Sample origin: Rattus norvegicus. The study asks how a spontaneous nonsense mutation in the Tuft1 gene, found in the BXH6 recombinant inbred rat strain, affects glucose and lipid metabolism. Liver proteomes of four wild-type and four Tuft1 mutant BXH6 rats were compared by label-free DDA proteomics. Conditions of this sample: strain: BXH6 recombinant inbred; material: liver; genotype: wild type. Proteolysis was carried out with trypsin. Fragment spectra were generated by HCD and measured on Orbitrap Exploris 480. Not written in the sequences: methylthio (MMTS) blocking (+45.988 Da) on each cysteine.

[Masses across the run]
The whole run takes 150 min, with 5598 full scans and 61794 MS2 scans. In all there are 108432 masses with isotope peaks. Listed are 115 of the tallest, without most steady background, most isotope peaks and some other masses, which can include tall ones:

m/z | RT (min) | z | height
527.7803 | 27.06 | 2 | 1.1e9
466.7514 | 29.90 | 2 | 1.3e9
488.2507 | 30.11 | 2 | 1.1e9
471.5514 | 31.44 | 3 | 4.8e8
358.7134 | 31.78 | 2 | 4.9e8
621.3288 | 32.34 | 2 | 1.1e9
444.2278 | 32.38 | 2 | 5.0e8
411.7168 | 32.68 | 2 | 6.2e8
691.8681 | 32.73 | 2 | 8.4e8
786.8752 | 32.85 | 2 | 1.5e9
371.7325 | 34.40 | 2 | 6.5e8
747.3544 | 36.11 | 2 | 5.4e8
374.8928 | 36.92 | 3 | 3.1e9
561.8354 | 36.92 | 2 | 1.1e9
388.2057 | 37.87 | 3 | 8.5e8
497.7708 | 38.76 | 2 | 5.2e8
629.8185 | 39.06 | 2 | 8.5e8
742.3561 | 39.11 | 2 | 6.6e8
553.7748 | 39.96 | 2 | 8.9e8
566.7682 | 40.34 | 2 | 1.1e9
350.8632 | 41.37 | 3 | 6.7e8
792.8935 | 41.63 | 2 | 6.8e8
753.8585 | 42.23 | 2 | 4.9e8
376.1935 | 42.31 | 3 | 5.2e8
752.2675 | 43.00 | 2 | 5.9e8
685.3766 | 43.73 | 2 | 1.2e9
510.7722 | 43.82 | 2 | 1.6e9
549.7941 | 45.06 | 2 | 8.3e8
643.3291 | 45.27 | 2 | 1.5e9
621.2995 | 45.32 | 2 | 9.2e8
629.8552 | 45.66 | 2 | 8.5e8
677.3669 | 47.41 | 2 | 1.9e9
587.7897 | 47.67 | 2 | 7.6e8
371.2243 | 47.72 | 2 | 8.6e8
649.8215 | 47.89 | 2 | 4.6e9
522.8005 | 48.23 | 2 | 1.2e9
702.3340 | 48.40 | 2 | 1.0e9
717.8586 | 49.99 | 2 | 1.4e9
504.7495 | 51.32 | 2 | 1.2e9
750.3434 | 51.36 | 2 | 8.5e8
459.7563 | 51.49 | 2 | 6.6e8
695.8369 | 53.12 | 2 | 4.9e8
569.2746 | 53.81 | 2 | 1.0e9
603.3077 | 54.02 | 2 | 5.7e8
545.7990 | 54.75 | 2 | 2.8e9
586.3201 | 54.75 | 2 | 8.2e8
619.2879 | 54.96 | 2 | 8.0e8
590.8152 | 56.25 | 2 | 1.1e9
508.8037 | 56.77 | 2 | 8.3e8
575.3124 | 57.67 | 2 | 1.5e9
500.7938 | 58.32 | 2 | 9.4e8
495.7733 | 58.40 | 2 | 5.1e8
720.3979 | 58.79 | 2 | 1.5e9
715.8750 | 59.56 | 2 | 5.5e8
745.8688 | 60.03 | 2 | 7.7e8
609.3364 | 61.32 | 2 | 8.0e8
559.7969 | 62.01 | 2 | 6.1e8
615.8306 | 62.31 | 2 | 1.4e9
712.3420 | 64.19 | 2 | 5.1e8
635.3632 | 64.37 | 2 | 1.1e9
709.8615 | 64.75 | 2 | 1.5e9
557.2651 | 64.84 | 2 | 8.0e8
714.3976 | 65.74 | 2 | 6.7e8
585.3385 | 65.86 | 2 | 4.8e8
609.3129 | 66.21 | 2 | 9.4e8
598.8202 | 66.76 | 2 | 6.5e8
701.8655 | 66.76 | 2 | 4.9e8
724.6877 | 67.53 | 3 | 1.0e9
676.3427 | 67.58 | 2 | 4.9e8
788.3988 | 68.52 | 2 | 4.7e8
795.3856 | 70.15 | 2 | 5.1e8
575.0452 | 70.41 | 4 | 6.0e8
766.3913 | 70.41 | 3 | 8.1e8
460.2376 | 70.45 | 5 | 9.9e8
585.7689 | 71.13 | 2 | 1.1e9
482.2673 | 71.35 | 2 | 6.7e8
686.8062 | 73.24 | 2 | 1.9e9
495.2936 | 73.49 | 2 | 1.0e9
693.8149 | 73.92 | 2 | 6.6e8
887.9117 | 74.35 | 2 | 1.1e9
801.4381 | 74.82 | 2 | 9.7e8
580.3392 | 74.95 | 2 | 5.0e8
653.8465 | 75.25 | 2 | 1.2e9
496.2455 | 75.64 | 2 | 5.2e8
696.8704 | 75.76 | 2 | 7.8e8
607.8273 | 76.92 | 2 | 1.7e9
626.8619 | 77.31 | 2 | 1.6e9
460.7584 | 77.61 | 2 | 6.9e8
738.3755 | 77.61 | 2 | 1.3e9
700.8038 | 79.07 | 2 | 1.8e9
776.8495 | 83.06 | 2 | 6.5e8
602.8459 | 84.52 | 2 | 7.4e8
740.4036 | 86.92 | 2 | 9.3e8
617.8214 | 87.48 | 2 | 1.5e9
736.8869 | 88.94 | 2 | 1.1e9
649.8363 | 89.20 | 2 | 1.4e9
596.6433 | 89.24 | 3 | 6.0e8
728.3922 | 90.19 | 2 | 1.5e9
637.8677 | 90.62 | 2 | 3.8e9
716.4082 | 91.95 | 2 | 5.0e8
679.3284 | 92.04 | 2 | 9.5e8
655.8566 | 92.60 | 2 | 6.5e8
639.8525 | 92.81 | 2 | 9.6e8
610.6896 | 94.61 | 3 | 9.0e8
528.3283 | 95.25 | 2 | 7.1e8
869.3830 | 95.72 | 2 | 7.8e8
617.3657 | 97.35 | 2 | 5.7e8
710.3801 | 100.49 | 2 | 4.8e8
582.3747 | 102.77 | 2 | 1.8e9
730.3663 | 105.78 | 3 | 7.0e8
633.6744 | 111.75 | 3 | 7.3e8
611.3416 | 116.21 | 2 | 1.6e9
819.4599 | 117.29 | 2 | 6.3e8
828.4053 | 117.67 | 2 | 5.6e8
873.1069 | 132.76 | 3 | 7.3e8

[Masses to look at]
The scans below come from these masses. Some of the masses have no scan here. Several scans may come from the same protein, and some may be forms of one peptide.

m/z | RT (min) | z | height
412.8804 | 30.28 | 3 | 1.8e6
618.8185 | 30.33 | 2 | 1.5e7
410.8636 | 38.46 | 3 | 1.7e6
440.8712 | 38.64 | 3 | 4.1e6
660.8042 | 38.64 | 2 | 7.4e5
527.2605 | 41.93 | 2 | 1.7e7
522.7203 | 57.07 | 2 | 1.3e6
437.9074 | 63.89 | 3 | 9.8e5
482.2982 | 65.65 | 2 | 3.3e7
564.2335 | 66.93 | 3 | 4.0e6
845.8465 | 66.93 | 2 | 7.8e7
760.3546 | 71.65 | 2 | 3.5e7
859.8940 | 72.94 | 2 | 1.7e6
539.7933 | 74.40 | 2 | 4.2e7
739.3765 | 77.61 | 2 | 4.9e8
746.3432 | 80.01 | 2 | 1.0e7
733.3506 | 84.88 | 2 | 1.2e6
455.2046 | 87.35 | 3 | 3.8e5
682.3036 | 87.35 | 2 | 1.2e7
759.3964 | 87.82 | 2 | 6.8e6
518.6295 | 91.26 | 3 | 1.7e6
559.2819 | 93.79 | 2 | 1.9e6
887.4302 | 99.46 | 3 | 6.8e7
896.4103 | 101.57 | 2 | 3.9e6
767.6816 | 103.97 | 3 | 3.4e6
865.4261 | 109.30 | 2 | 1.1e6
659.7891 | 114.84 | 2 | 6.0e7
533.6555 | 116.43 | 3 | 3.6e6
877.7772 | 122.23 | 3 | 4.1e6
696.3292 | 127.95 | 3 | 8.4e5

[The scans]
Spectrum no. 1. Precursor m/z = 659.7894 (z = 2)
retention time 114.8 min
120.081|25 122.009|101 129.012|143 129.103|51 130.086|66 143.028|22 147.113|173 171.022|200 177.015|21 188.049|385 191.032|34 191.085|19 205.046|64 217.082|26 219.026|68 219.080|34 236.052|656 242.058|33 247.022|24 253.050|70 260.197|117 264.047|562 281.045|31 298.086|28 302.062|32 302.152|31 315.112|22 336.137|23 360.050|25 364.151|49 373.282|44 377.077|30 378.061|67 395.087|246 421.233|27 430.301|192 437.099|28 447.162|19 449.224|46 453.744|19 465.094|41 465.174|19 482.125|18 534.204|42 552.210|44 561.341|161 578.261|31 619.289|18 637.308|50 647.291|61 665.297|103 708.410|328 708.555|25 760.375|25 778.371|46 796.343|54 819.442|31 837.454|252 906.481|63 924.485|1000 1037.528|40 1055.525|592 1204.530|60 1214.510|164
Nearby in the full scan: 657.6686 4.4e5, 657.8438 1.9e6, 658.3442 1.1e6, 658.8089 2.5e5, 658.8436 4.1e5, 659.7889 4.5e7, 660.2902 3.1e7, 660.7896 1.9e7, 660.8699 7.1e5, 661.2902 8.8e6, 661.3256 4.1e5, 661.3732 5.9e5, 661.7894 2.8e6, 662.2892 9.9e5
Labelled peaks: {"immonium F": 120.08, "y1-H2O": 129.10, "y1-NH3": 130.09, "y1": 147.11, "int. MS-CO": 191.09, "int. SE": 217.08, "int. MS": 219.08, "a2": 236.05, "b2-NH3": 247.02, "int. CM-CO": 253.05, "y2": 260.20, "b2": 264.05, "int. CM": 281.05, "int. MGL": 302.15, "int. FMG": 336.14, "int. SEF": 364.15, "y3": 373.28, "b3-H2O": 377.08, "b3-NH3": 378.06, "b3": 395.09, "y4": 430.30, "int. FMGL": 449.22, "y8-H2O^2": 453.74, "b4-NH3": 465.09, "y5": 561.34, "y6": 708.41, "y7-H2O": 819.44, "y7": 837.45, "y8-H2O": 906.48, "y8": 924.49, "y9": 1055.53, "y10": 1204.53}
Peptide call: NCMSEFMGLIK
P(correct): 0.99

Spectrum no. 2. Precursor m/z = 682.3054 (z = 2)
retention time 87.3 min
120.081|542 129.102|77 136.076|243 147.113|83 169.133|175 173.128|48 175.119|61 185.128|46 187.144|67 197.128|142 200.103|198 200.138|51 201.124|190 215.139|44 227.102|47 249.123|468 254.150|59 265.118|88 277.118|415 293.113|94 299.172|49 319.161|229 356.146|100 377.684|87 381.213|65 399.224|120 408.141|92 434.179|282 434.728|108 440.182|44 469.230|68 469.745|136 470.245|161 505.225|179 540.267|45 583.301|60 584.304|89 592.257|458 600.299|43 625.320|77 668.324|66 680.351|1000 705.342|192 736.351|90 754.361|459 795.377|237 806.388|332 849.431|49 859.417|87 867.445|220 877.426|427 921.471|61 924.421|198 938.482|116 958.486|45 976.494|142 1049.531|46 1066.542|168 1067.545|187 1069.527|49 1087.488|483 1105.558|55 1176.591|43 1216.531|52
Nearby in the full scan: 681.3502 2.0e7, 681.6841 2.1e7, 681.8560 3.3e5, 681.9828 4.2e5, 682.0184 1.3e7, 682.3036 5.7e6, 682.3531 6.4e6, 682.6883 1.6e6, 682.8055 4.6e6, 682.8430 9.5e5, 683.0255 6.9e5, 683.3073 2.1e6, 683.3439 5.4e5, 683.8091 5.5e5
Labelled peaks: {"immonium F": 120.08, "immonium Y": 136.08, "y1": 175.12, "a2": 249.12, "b2": 277.12, "int. YED": 408.14, "b3": 440.18, "y4": 583.30, "y5": 680.35, "y6": 795.38, "y7": 924.42, "y8": 1087.49, "y9": 1216.53}
Peptide call: FEYEDPFFNR
P(correct): 0.99

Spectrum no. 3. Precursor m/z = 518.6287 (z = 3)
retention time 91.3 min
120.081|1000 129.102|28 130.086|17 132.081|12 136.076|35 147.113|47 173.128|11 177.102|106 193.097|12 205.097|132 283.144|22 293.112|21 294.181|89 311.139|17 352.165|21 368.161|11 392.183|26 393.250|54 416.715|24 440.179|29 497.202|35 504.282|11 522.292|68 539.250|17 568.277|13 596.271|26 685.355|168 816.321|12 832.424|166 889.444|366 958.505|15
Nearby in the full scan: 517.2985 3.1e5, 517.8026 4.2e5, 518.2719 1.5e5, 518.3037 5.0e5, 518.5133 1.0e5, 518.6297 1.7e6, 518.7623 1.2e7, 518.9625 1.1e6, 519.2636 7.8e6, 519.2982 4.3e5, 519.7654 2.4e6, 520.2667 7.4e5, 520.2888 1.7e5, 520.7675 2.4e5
Labelled peaks: {"immonium F": 120.08, "y1-H2O": 129.10, "y1-NH3": 130.09, "y1": 147.11, "y2": 294.18, "y8": 958.51}
Peptide call: LGIVNVDEAVLHFK
P(correct): 0.60
Likely interfering peptide: FGFYEVFK (2+), giving b2 205.10, b3 352.17, y3 393.25, y4 522.29, y5 685.36, y6 832.42, y7 889.44

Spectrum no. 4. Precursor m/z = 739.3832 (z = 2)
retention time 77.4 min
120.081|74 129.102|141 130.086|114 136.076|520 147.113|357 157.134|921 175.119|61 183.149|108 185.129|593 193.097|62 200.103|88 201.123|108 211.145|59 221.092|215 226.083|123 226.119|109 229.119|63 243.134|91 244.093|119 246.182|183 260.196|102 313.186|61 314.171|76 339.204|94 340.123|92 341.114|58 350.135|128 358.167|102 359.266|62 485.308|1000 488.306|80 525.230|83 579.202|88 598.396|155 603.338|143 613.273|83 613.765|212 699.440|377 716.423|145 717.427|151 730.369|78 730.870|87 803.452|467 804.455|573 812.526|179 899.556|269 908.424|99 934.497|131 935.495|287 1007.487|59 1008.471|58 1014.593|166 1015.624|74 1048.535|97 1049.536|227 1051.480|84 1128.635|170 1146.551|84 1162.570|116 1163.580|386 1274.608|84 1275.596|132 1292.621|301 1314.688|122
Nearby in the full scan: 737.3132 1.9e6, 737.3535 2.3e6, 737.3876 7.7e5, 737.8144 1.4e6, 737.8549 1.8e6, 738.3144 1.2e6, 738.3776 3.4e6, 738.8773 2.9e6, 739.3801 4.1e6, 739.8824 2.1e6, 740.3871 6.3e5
Labelled peaks: {"y1-H2O": 129.10, "y1-NH3": 130.09, "immonium Y": 136.08, "y1": 147.11, "a2": 193.10, "b2": 221.09, "y2": 260.20, "int. LPQ": 339.20, "b3": 350.14, "y4": 485.31, "b5": 579.20, "y5": 598.40, "y6": 699.44, "p-H2O^2": 730.37, "p-NH3^2": 730.87, "y7": 812.53, "y8": 899.56, "y9": 1014.59, "y10": 1128.64, "y12": 1314.69}
Peptide call: YGENDSLTLPQLK
P(correct): 0.99

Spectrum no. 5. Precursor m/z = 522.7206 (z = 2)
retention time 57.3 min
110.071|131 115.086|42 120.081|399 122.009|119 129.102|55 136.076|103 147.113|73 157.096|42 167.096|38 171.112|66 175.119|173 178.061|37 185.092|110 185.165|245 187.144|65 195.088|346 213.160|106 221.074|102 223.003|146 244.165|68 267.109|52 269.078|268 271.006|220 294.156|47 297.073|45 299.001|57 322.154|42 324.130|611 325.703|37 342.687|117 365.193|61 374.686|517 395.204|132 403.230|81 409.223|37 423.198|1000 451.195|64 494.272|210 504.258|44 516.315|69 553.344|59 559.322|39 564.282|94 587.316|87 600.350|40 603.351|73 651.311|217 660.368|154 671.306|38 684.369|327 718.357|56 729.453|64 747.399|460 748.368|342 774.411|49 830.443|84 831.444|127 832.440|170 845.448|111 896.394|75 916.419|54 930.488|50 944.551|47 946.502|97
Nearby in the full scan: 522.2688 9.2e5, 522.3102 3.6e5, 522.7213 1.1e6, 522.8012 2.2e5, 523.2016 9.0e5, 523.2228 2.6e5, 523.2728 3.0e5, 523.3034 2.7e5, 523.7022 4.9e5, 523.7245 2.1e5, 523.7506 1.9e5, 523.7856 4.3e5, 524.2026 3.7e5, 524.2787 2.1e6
Labelled peaks: {"immonium F": 120.08, "y1": 175.12, "a2": 269.08, "b2": 297.07, "y2": 322.15, "y6-CH4SO^2": 342.69, "y6^2": 374.69, "y3": 451.20, "y4": 564.28, "y5-CH4SO": 587.32, "y5": 651.31, "y6-CH4SO": 684.37, "y6": 748.37}
Peptide call: FCPSIEM[+15.9949]R
P(correct): 0.99
Likely interfering peptide: CCSGSLVER (2+), giving b2 299.00, y3 403.23, y4 516.32, y6 660.37, y7 747.40, y8 896.39

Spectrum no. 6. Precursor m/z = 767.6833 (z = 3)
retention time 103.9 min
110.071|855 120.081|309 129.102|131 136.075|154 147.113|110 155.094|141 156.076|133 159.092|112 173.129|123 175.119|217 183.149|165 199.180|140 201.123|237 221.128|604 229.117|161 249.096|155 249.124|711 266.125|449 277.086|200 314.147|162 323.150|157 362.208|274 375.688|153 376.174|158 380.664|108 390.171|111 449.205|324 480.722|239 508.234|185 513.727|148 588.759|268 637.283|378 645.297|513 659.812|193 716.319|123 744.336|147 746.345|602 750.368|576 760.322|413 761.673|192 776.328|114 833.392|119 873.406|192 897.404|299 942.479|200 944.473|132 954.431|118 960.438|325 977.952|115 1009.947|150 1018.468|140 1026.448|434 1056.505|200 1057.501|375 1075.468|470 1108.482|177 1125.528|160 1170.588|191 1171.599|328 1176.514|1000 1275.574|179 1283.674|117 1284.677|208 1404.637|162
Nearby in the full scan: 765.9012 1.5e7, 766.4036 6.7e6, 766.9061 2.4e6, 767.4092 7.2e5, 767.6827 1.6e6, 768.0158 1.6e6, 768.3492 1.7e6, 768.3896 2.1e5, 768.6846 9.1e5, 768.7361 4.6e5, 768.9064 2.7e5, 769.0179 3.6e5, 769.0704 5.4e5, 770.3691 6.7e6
Labelled peaks: {"immonium H": 110.07, "immonium W": 159.09, "int. VT-CO": 173.13, "y1": 175.12, "int. VT": 201.12, "int. EV": 229.12, "b2-NH3": 249.10, "b2": 266.13, "int. M[+15.9949]E": 277.09, "int. QQG": 314.15, "y5^2": 323.15, "b6^2": 375.69, "b3-H2O": 376.17, "y6^2": 380.66, "int. LM[+15.9949]E": 390.17, "b7^2": 449.21, "y8^2": 480.72, "y4": 508.23, "b8^2": 513.73, "y10^2": 588.76, "b5": 637.28, "y5": 645.30, "y13-CH4SO^2": 744.34, "p-CH4SO^3": 746.35, "b6": 750.37, "y6": 760.32, "p-H2O^3": 761.67, "y13^2": 776.33, "y7": 873.41, "b7": 897.40, "y16^2": 954.43, "y8": 960.44, "y17-NH3^2": 1009.95, "b8": 1026.45, "y9": 1075.47, "b9-NH3": 1108.48, "y10": 1176.51, "y11": 1275.57, "y12": 1404.64}
Peptide call: HQQGWLM[+15.9949]EVTDSLDHCIAR
P(correct): 0.99

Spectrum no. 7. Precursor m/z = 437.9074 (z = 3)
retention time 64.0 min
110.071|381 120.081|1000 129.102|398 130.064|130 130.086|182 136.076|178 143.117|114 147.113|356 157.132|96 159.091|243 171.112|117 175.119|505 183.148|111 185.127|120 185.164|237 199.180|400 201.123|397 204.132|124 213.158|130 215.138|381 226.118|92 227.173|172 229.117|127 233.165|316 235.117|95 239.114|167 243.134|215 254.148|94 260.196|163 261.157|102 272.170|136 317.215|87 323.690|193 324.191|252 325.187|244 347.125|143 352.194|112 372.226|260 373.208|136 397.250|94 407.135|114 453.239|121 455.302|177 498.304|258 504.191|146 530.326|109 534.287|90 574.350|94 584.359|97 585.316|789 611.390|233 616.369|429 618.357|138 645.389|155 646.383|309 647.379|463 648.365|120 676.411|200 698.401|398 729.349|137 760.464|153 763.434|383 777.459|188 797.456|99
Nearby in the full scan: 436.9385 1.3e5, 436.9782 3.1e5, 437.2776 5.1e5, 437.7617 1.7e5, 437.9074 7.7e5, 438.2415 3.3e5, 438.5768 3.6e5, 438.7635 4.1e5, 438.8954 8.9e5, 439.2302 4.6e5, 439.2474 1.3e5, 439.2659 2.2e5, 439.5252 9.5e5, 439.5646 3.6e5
Labelled peaks: {"immonium H": 110.07, "y1-H2O": 129.10, "y1-NH3": 130.09, "y1": 147.11, "immonium W": 159.09, "a2": 215.14, "b2": 243.13, "y2": 260.20, "y3": 397.25, "y4": 498.30, "y5": 611.39, "y6": 797.46}
Peptide call: LEASNWLTHIK
P(correct): 0.99

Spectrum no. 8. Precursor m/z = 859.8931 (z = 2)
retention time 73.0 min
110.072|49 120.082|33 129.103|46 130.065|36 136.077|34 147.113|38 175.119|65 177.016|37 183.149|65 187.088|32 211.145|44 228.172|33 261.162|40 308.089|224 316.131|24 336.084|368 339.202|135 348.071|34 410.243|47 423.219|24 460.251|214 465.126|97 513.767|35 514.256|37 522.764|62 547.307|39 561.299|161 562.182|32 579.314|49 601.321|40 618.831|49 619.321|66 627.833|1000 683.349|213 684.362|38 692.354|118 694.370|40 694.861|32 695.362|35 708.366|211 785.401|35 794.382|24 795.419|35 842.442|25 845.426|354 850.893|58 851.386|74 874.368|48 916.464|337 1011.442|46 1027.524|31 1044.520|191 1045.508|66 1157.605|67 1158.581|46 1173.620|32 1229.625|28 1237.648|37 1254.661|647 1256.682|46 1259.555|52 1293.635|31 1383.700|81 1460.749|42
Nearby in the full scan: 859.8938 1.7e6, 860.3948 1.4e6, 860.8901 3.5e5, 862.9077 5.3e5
Labelled peaks: {"immonium H": 110.07, "immonium F": 120.08, "y1": 175.12, "int. PL-CO": 183.15, "int. PL": 211.15, "a2": 308.09, "int. WE": 316.13, "b2": 336.08, "int. PLQ": 339.20, "int. PLQA": 410.24, "y7^2": 423.22, "y4": 460.25, "b3": 465.13, "y9-NH3^2": 514.26, "y9^2": 522.76, "y5": 561.30, "b4": 562.18, "y11-H2O^2": 618.83, "y11-NH3^2": 619.32, "y11^2": 627.83, "y12-H2O^2": 683.35, "y12^2": 692.35, "int. PLQAHF": 694.37, "y6": 708.37, "y13^2": 785.40, "y7": 845.43, "p-H2O^2": 850.89, "p-NH3^2": 851.39, "y8": 916.46, "y9": 1044.52, "y10": 1157.61, "y11": 1254.66, "y12": 1383.70}
Peptide call: CWEPLQAHFTPTSR
P(correct): 0.99

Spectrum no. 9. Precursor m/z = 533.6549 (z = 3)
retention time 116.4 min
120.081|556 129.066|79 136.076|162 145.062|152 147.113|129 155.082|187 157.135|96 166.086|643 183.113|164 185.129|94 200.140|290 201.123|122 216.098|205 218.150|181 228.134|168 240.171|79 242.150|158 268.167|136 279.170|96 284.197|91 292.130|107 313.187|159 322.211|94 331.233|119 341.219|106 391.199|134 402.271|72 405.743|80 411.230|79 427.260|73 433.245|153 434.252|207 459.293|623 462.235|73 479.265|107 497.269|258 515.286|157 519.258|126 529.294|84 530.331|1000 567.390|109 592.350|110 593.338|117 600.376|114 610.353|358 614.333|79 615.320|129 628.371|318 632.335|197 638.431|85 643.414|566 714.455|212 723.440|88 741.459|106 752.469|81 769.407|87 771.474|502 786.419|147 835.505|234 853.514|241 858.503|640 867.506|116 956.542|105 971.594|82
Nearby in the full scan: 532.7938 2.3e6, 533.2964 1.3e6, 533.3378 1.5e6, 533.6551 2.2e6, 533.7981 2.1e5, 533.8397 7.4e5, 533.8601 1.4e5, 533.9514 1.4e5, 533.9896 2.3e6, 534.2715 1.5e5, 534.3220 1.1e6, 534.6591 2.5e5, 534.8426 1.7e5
Labelled peaks: {"int. GA": 129.07, "int. SG": 145.06, "y1": 147.11, "int. AL-CO": 157.14, "int. AL": 185.13, "a2": 200.14, "y2-NH3": 201.12, "int. SGA": 216.10, "y2": 218.15, "b2": 228.13, "int. GAL": 242.15, "int. GALA": 313.19, "y7^2": 322.21, "y3": 331.23, "b3": 341.22, "y4": 402.27, "y5": 459.29, "b5-H2O": 497.27, "b5": 515.29, "y6": 530.33, "a6": 600.38, "b6-H2O": 610.35, "b6": 628.37, "y7": 643.41, "y8": 714.46, "b7-H2O": 723.44, "b7": 741.46, "y9": 771.47, "y10": 858.50, "b10": 956.54, "y11": 971.59}
Peptide call: QVLSSLLSGALAGALAK
P(correct): 0.99

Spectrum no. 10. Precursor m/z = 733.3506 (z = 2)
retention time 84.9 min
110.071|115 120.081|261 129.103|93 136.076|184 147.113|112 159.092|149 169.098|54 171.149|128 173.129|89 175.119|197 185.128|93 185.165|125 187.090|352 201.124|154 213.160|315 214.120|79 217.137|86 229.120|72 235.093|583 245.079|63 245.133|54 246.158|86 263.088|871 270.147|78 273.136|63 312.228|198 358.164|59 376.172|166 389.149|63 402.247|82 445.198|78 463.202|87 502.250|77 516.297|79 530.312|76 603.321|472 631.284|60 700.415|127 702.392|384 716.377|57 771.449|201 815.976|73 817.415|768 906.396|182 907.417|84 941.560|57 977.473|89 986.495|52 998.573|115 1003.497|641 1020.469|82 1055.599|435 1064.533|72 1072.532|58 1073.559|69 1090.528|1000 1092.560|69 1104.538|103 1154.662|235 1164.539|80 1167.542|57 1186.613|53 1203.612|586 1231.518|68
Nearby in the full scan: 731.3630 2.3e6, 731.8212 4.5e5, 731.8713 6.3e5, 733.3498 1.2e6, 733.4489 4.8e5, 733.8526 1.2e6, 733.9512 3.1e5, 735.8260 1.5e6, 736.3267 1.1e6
Labelled peaks: {"immonium W": 159.09, "int. LS-CO": 173.13, "y1": 175.12, "int. LS": 201.12, "int. ML-CO": 217.14, "a2": 235.09, "b2-H2O": 245.08, "int. ML": 245.13, "y2": 246.16, "b2": 263.09, "b3-H2O": 358.16, "b3": 376.17, "int. SWD": 389.15, "y4": 402.25, "b4-H2O": 445.20, "b4": 463.20, "y9^2": 502.25, "y6": 603.32, "y7": 702.39, "y8": 817.42, "y9": 1003.50, "y10": 1090.53, "y11": 1203.61}
Peptide call: MMLSWDVSNGVAR
P(correct): 0.99
Likely interfering peptide: VLVVGGGIAGLGAVQR (2+), giving b2 213.16, b3 312.23, y7 700.42, y8 771.45, y11 998.57, y12 1055.60, y13 1154.66

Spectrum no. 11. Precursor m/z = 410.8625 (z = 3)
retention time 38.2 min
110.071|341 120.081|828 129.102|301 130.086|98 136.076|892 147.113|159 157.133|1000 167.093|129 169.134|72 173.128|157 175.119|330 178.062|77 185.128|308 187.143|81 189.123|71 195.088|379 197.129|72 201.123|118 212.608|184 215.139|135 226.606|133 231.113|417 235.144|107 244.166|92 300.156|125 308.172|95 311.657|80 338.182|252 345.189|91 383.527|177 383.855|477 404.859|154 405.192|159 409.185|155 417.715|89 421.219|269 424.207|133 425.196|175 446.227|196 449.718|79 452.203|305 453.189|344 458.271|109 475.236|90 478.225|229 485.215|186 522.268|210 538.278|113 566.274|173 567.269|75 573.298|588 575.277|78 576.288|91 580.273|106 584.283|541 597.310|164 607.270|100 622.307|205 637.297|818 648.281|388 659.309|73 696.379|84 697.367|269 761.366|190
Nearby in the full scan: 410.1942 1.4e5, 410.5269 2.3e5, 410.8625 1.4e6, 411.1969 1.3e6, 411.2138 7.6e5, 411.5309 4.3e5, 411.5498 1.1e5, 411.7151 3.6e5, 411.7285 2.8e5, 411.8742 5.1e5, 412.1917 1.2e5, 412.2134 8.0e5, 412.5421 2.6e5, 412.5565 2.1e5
Labelled peaks: {"immonium H": 110.07, "immonium F": 120.08, "immonium Y": 136.08, "y1": 175.12, "b4-H2O^2": 226.61, "int. GHI": 308.17, "y2": 338.18, "p-H2O^3": 404.86, "p-NH3^3": 405.19, "y6-CH4SO^2": 417.72, "y3-CH4SO": 421.22, "y7-CH4SO^2": 446.23, "y6^2": 449.72, "b4-H2O": 452.20, "b4-NH3": 453.19, "y7^2": 478.23, "y3": 485.22, "b5-NH3": 566.27, "y4-CH4SO": 584.28, "y4": 648.28, "y5-CH4SO": 697.37, "y5": 761.37}
Peptide call: QFGHIYM[+15.9949]YR
P(correct): 0.99

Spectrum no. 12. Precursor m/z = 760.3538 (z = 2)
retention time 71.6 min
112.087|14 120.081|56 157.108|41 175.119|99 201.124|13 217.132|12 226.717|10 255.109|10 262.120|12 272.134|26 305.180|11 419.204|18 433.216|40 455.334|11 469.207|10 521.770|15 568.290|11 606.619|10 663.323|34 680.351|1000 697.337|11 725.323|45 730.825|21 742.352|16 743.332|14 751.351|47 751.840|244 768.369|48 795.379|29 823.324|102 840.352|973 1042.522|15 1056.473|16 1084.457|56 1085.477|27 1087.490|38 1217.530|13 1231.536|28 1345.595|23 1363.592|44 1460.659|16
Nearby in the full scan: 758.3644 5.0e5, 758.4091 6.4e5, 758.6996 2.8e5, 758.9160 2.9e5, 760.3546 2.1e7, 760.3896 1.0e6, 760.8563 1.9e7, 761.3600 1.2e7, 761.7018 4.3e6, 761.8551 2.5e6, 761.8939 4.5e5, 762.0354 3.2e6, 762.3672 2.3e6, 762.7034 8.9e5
Compared with scan 2, this peptide measures about 156.10 Da heavier. Shared peaks include that scan's y1, y5, y6 and y8. Moved by the same mass: scan 2's b2 to 433.22 (b3 here).
Labelled peaks: {"immonium R-NH3": 112.09, "immonium F": 120.08, "y1-H2O": 157.11, "y1": 175.12, "int. FN": 262.12, "y2-NH3": 272.13, "y3-NH3": 419.20, "b3": 433.22, "b7^2": 469.21, "y5-NH3": 663.32, "y5": 680.35, "b5": 725.32, "p-H2O^2": 751.35, "p-NH3^2": 751.84, "y6": 795.38, "b6-NH3": 823.32, "b6": 840.35, "a8": 1056.47, "b8": 1084.46, "y8": 1087.49, "b9": 1231.54, "b10": 1345.60, "y10": 1363.59}
Peptide call: RFEYEDPFFNR
P(correct): 0.99

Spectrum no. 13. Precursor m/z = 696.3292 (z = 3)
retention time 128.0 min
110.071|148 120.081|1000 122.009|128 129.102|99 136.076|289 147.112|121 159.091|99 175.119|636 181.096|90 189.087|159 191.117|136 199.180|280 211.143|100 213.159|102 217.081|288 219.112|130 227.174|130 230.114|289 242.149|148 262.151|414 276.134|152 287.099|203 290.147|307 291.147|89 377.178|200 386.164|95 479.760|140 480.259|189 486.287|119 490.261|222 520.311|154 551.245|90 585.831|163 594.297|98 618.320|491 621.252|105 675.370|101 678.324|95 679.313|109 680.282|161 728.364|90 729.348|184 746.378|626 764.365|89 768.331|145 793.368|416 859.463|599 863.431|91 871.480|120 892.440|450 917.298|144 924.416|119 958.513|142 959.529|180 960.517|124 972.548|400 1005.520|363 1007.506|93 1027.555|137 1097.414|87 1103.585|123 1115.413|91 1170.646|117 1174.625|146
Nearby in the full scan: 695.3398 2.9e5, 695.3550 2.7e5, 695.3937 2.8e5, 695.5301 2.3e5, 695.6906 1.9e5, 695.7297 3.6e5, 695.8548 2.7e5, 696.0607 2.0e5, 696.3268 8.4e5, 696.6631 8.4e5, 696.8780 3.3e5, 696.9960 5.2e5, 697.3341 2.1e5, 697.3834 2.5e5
Labelled peaks: {"immonium F": 120.08, "y1": 175.12, "a2": 189.09, "int. IL-CO": 199.18, "b2": 217.08, "int. IL": 227.17, "int. LQ": 242.15, "y2": 262.15, "int. FQ": 276.13, "y3": 377.18, "y4": 490.26, "y10^2": 585.83, "y5": 618.32, "b5": 621.25, "y6-H2O": 728.36, "y6-NH3": 729.35, "y6": 746.38, "y7": 859.46, "y8": 972.55, "b9-H2O": 1097.41, "b9": 1115.41, "y10": 1170.65}
Peptide call: SEFQEFCPTILQQLDSR
P(correct): 0.99

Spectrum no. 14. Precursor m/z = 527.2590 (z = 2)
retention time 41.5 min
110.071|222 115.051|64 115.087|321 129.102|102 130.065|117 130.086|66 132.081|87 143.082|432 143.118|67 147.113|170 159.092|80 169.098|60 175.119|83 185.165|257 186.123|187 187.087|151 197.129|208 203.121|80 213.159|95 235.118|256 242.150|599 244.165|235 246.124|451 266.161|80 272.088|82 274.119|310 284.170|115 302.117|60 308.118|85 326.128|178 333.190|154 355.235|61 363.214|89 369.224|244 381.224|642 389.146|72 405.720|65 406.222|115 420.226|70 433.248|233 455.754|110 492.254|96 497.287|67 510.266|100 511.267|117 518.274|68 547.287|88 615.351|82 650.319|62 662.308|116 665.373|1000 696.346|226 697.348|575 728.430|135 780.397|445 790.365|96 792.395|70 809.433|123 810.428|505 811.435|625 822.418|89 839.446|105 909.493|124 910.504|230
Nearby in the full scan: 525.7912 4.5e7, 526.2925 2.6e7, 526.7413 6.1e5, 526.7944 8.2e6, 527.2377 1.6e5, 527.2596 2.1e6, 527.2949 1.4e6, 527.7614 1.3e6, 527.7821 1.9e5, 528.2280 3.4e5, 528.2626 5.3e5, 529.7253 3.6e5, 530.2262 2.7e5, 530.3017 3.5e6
Labelled peaks: {"immonium W": 159.09, "y1": 175.12, "a2": 246.12, "b2": 274.12, "y6^2": 333.19, "y3": 369.22, "b3": 389.15, "y4": 497.29, "y6": 665.37, "y7": 780.40}
Peptide call: SWDPAQPPR
P(correct): 0.98

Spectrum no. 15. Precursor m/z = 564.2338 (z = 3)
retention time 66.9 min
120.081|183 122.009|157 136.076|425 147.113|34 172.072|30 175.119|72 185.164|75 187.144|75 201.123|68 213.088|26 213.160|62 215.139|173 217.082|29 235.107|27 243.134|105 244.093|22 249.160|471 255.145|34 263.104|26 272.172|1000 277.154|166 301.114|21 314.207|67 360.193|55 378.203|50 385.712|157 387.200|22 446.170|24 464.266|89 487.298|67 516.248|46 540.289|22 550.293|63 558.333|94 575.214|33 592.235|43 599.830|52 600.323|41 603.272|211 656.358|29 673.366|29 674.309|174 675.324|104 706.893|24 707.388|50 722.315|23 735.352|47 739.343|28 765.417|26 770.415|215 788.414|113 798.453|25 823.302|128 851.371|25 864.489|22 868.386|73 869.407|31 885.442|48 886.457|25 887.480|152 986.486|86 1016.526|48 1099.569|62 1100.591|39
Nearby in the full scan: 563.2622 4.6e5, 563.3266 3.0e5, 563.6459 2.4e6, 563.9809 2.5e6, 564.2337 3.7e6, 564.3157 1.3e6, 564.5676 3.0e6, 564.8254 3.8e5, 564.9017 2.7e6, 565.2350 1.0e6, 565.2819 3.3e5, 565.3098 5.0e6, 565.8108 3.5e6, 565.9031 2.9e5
Labelled peaks: {"immonium F": 120.08, "immonium Y": 136.08, "int. GN": 172.07, "y1": 175.12, "int. IS": 201.12, "int. DP": 213.09, "int. SE": 217.08, "int. NE": 244.09, "a2": 249.16, "y2-NH3": 255.15, "y2": 272.17, "b2": 277.15, "int. GNE": 301.11, "y3": 387.20, "y4": 516.25, "y5": 603.27, "y6": 674.31, "b7-NH3": 722.32, "b7": 739.34, "y7": 823.30, "b8-NH3": 851.37, "b8": 868.39}
Peptide call: YISGFGNECASEDPR
P(correct): 0.99

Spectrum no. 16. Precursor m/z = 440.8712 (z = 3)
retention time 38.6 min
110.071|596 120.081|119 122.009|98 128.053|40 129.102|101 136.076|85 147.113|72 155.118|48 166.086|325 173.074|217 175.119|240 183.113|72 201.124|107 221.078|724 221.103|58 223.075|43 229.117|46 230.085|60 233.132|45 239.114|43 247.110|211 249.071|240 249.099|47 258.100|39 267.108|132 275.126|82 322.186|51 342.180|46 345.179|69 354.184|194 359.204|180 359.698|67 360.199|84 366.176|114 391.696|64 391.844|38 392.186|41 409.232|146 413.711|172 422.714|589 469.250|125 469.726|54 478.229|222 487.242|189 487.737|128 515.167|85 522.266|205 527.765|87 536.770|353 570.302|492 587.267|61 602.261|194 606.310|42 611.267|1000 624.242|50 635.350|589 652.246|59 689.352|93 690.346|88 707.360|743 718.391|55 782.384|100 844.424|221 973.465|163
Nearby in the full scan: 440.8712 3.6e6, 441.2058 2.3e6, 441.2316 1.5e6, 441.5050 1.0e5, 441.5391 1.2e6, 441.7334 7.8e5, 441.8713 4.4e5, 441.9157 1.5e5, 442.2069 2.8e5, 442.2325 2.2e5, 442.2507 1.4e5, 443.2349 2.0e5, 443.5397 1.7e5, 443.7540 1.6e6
Labelled peaks: {"immonium H": 110.07, "immonium F": 120.08, "y1": 175.12, "int. VE-CO": 201.12, "a2": 221.08, "int. HT-H2O": 221.10, "int. VE": 229.12, "int. HT": 239.11, "b2": 249.07, "int. EH-H2O": 249.10, "int. EH": 267.11, "int. HH": 275.13, "y2": 322.19, "y5-H2O^2": 345.18, "y5^2": 354.18, "int. VEH": 366.18, "y6-H2O^2": 413.71, "y6^2": 422.71, "y3": 469.25, "y7-H2O^2": 478.23, "y8-H2O^2": 527.77, "y8^2": 536.77, "y4": 570.30, "y9-H2O^2": 602.26, "y9^2": 611.27, "y5-H2O": 689.35, "y5": 707.36, "y6": 844.42, "y7": 973.47}
Peptide call: VCVEHHTFFR
P(correct): 0.99

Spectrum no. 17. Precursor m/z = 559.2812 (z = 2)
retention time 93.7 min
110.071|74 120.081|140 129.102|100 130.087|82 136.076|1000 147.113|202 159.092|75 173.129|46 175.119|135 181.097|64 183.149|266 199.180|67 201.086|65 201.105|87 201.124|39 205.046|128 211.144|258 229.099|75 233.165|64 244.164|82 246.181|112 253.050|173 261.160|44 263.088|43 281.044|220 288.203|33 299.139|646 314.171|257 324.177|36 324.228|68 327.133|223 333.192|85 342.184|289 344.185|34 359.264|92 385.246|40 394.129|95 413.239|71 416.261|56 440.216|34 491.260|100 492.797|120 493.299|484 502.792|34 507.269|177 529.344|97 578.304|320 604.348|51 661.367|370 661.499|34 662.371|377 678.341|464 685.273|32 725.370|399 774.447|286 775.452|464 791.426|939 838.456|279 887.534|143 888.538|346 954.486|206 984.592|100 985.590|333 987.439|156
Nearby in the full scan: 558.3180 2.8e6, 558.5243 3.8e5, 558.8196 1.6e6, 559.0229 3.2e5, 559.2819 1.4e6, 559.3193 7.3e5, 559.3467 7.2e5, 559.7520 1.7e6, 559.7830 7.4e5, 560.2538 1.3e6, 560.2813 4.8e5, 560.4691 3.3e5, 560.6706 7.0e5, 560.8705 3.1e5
Labelled peaks: {"immonium Y": 136.08, "y1": 175.12, "y2": 288.20, "a2": 299.14, "b2": 327.13, "y3": 416.26, "b3": 440.22, "y4": 529.34, "y5": 678.34, "y6": 791.43, "y7": 954.49}
Peptide call: YYLCLQLR
P(correct): 0.99
Likely interfering peptide: MCLFAGFQR (2+), giving b2 281.04, b3 394.13, y4 507.27, y5 578.30, y6 725.37, y7 838.46

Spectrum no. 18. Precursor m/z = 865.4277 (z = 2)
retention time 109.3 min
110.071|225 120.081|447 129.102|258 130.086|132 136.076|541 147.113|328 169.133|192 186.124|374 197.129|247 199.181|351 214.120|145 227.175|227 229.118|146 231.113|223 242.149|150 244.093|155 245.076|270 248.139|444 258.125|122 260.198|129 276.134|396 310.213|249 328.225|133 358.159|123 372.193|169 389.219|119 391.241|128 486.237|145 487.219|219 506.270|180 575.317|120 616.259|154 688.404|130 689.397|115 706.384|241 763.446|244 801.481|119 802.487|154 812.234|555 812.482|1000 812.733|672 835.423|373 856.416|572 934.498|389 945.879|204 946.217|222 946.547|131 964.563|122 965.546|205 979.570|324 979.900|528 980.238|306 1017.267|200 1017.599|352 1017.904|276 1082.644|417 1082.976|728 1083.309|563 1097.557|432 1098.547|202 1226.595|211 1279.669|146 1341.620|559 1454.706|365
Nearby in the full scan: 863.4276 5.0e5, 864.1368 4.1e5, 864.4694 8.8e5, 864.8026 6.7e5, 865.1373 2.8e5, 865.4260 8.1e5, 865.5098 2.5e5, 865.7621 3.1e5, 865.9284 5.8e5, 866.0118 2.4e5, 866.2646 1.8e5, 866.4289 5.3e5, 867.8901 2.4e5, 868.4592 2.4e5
Labelled peaks: {"immonium F": 120.08, "y1-H2O": 129.10, "y1-NH3": 130.09, "immonium Y": 136.08, "y1": 147.11, "a2": 248.14, "b2-H2O": 258.13, "y2": 260.20, "b2": 276.13, "int. IDE": 358.16, "b3-NH3": 372.19, "b3": 389.22, "y3": 391.24, "b4-H2O": 486.24, "b4-NH3": 487.22, "y4": 506.27, "b5-NH3": 616.26, "y6": 706.38, "y7": 835.42, "p-H2O^2": 856.42, "y8": 934.50, "y9": 1097.56, "y10": 1226.60, "y11": 1341.62, "y12": 1454.71}
Peptide call: QFIDEYVETVDMLK
P(correct): 0.99

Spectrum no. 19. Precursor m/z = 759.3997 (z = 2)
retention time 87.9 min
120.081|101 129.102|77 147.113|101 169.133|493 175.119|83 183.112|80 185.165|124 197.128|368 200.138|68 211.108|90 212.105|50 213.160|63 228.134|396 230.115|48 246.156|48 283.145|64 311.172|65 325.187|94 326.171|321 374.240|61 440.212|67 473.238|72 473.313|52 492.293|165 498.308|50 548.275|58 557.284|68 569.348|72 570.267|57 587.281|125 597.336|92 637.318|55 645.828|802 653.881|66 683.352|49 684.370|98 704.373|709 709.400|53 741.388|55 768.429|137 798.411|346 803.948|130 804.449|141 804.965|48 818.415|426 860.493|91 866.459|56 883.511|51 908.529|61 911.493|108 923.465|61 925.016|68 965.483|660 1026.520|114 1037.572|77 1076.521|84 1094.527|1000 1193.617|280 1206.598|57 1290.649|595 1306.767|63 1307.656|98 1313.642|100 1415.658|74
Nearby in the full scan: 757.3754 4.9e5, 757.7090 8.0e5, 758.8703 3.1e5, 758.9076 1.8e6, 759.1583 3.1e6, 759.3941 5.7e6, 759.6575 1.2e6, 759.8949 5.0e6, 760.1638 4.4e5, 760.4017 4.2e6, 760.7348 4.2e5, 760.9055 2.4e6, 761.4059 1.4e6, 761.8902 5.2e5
Labelled peaks: {"immonium F": 120.08, "int. PV-CO": 169.13, "y1": 175.12, "int. PV": 197.13, "a2": 200.14, "b2-NH3": 211.11, "int. NP": 212.11, "b2": 228.13, "y2": 246.16, "int. NPV": 311.17, "b3": 325.19, "int. PVE": 326.17, "int. NPVE": 440.21, "int. PVEF": 473.24, "y4": 492.29, "int. PVEFN": 587.28, "y11-NH3^2": 637.32, "y11^2": 645.83, "y6": 704.37, "y7": 818.42, "y8": 965.48, "y9-H2O": 1076.52, "y9": 1094.53, "y11": 1290.65}
Peptide call: INPVEFNPDFVAR
P(correct): 0.90

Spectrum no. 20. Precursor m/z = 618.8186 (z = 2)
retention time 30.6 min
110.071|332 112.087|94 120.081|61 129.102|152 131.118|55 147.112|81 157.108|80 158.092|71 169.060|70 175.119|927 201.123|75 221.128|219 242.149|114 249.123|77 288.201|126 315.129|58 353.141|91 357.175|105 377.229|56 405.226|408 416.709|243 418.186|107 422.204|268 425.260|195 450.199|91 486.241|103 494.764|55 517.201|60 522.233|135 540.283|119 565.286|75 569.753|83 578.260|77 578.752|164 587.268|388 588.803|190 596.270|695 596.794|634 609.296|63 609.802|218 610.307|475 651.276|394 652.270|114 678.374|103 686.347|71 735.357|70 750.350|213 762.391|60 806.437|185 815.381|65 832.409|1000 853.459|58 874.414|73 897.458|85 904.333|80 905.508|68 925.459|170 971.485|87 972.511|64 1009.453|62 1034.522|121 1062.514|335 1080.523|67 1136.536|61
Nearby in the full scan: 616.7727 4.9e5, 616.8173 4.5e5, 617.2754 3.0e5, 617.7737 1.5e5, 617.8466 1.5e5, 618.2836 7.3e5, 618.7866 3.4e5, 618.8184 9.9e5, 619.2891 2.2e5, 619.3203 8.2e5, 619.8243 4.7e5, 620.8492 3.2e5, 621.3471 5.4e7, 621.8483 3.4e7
Labelled peaks: {"immonium H": 110.07, "immonium R-NH3": 112.09, "immonium F": 120.08, "y1-H2O": 157.11, "y1-NH3": 158.09, "y1": 175.12, "a2": 221.13, "b2": 249.12, "a3": 377.23, "b3": 405.23, "y6^2": 416.71, "y7-NH3^2": 486.24, "y7^2": 494.76, "p-NH3^2": 610.31, "y5": 735.36, "b6": 762.39, "y6-NH3": 815.38, "y6": 832.41, "a7": 897.46, "b7": 925.46, "y7-NH3": 971.49, "a8": 1034.52, "b8": 1062.51}
Peptide call: TFRPPYYHR
P(correct): 0.99

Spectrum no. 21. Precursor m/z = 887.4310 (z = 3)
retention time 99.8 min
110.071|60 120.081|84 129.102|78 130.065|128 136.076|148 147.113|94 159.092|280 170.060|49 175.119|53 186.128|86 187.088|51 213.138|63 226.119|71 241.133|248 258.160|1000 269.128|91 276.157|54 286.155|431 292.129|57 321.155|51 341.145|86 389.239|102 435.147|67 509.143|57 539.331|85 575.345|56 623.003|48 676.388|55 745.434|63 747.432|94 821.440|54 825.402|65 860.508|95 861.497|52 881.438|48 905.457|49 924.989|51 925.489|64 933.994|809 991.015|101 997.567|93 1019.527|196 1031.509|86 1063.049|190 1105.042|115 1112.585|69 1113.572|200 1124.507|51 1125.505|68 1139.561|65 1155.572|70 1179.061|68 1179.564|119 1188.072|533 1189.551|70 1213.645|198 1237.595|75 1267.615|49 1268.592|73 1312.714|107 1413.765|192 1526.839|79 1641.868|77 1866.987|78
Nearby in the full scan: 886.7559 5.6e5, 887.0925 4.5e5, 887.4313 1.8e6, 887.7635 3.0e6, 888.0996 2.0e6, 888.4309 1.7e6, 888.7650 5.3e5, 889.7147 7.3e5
Labelled peaks: {"immonium H": 110.07, "y1-H2O": 129.10, "y1": 147.11, "immonium W": 159.09, "int. PQ": 226.12, "a2": 258.16, "y2": 276.16, "b2": 286.16, "int. PQD": 341.15, "y3": 389.24, "b3": 435.15, "y5": 575.35, "y6": 676.39, "y7": 747.43, "y15^2": 821.44, "y23^3": 825.40, "y8": 860.51, "y17-H2O^2": 924.99, "y17-NH3^2": 925.49, "y17^2": 933.99, "y18^2": 991.02, "y9": 997.57, "y19^2": 1019.53, "y20^2": 1063.05, "y21-NH3^2": 1105.04, "y10": 1112.59, "y21^2": 1113.57, "y22-H2O^2": 1179.06, "y22-NH3^2": 1179.56, "y22^2": 1188.07, "y11": 1213.65, "y23^2": 1237.60, "y12": 1312.71, "y13": 1413.77, "y14": 1526.84, "y15": 1641.87, "y17": 1866.99}
Peptide call: WVCTSGNPQDLTVTDHLATSVLEK
P(correct): 0.99

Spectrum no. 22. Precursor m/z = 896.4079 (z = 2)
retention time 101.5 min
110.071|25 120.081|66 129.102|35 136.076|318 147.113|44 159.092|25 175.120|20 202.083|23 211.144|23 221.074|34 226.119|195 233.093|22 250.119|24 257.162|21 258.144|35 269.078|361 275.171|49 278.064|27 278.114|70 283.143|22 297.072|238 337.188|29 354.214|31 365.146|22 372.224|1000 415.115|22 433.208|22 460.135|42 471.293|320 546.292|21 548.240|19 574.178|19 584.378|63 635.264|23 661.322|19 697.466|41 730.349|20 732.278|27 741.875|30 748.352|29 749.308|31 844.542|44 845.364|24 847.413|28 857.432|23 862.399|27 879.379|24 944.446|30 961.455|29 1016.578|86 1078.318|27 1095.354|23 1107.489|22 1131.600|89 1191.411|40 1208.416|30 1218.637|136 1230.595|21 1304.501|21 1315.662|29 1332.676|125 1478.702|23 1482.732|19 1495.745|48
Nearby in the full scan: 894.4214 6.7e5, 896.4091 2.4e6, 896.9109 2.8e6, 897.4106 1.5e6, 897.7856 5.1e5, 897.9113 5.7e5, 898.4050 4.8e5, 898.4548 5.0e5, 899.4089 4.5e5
Labelled peaks: {"immonium F": 120.08, "y1-H2O": 129.10, "immonium Y": 136.08, "y1": 147.11, "int. NS": 202.08, "int. PQ": 226.12, "int. YN-CO": 250.12, "y2-H2O": 257.16, "y2-NH3": 258.14, "a2": 269.08, "y2": 275.17, "int. YN": 278.11, "b2": 297.07, "y3-H2O": 354.21, "int. YNS": 365.15, "y3": 372.22, "int. GDFL": 433.21, "b3": 460.14, "y4": 471.29, "b4": 574.18, "y5": 584.38, "y6": 697.47, "y9": 1016.58, "b9-NH3": 1078.32, "b9": 1095.35, "y10": 1131.60, "b10-NH3": 1191.41, "y11": 1218.64, "b11-NH3": 1304.50, "y12-NH3": 1315.66, "y12": 1332.68, "y13": 1495.75}
Peptide call: CFYNSDGDFLIVPQK
P(correct): 0.99

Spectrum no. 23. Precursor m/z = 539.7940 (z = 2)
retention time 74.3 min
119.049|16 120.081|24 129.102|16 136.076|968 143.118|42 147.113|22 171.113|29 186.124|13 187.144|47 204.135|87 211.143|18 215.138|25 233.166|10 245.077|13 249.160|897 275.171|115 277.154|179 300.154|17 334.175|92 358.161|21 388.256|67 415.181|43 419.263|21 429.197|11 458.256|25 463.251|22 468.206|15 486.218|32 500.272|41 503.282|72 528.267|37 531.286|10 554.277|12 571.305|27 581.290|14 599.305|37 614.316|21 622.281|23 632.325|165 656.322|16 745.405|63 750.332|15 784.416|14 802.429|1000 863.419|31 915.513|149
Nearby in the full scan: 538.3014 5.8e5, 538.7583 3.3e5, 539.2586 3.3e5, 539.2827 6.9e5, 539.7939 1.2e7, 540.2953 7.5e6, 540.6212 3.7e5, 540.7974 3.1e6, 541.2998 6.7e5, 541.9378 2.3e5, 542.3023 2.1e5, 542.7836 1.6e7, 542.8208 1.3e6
Labelled peaks: {"y1-H2O": 129.10, "immonium Y": 136.08, "int. LG-CO": 143.12, "y1": 147.11, "int. LG": 171.11, "y2-H2O": 186.12, "y2": 204.14, "int. ED": 245.08, "a2": 249.16, "y3": 275.17, "b2": 277.15, "int. GIE": 300.15, "b3": 334.18, "int. IED": 358.16, "y4": 388.26, "int. GIED": 415.18, "int. EDLA": 429.20, "y9^2": 458.26, "y5": 503.28, "y6-H2O": 614.32, "y6": 632.33, "y7": 745.41, "y8-H2O": 784.42, "y8": 802.43, "y9": 915.51}
Peptide call: YLGIEDLAGK
P(correct): 0.99

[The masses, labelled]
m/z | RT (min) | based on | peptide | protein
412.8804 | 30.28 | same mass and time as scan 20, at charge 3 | TFRPPYYHR | Hgd
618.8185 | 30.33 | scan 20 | TFRPPYYHR | Hgd
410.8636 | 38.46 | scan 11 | QFGHIYM[+15.9949]YR | Uroc1
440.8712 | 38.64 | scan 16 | VCVEHHTFFR | Epb41
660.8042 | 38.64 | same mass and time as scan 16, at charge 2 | VCVEHHTFFR | Epb41
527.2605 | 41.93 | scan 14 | SWDPAQPPR | Cyp2d26
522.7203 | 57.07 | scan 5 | FCPSIEM[+15.9949]R | Uroc1
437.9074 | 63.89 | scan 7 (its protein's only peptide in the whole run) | LEASNWLTHIK | Mtmr9 (rests on one peptide)
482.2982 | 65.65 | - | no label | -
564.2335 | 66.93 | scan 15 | YISGFGNECASEDPR | Hgd
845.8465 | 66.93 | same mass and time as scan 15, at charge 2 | YISGFGNECASEDPR | Hgd
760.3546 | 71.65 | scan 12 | RFEYEDPFFNR | Cyp2d26
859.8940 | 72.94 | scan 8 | CWEPLQAHFTPTSR | Hgd
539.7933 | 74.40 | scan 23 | YLGIEDLAGK | Uroc1
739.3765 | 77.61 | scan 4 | YGENDSLTLPQLK | Slc39a14
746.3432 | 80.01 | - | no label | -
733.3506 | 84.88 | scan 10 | MMLSWDVSNGVAR | Uroc1
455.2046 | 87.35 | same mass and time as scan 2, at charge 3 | FEYEDPFFNR | Cyp2d26
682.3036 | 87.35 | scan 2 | FEYEDPFFNR | Cyp2d26
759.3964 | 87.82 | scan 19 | INPVEFNPDFVAR | Trmt112
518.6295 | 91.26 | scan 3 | LGIVNVDEAVLHFK (uncertain) | Pik3ap1, if the peptide is right
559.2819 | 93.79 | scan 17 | YYLCLQLR | Epb41
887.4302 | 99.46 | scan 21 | WVCTSGNPQDLTVTDHLATSVLEK | Uroc1
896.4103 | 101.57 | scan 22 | CFYNSDGDFLIVPQK | Hgd
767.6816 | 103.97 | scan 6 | HQQGWLM[+15.9949]EVTDSLDHCIAR | Uroc1
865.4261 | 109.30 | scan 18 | QFIDEYVETVDMLK | Pik3ap1
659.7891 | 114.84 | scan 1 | NCMSEFMGLIK | Hgd
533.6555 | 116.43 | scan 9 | QVLSSLLSGALAGALAK | Slc25a42
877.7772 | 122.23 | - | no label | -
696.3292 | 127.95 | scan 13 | SEFQEFCPTILQQLDSR | Slc39a14

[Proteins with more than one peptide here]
- Scans 1, 8, 15, 20 and 22: 5 peptides of Homogentisate 1,2-dioxygenase (Hgd, A6IR88). These scans cover residues 6-20, 146-160, 328-347 and 426-439 of its 445 residues.
- Scans 2, 12 and 14: 3 peptides of Cytochrome P450 2D26 (Cyp2d26, P10634). These scans cover residues 197-207 and 264-272 of its 500 residues.
- Scans 4 and 13: 2 peptides of Metal cation symporter ZIP14 (Slc39a14, A0A8I6ABU1). These scans cover residues 52-64 and 111-127 of its 490 residues.
- Scans 5, 6, 10, 11, 21 and 23: 6 peptides of Urocanate hydratase (Uroc1, D3ZIC2). These scans cover residues 70-86, 233-242, 281-299, 451-474 and 621-633 of its 676 residues.
- Scans 16 and 17: 2 peptides of Protein 4.1 (Epb41, A6ISR5). These scans cover residues 322-329 and 498-507 of its 1028 residues.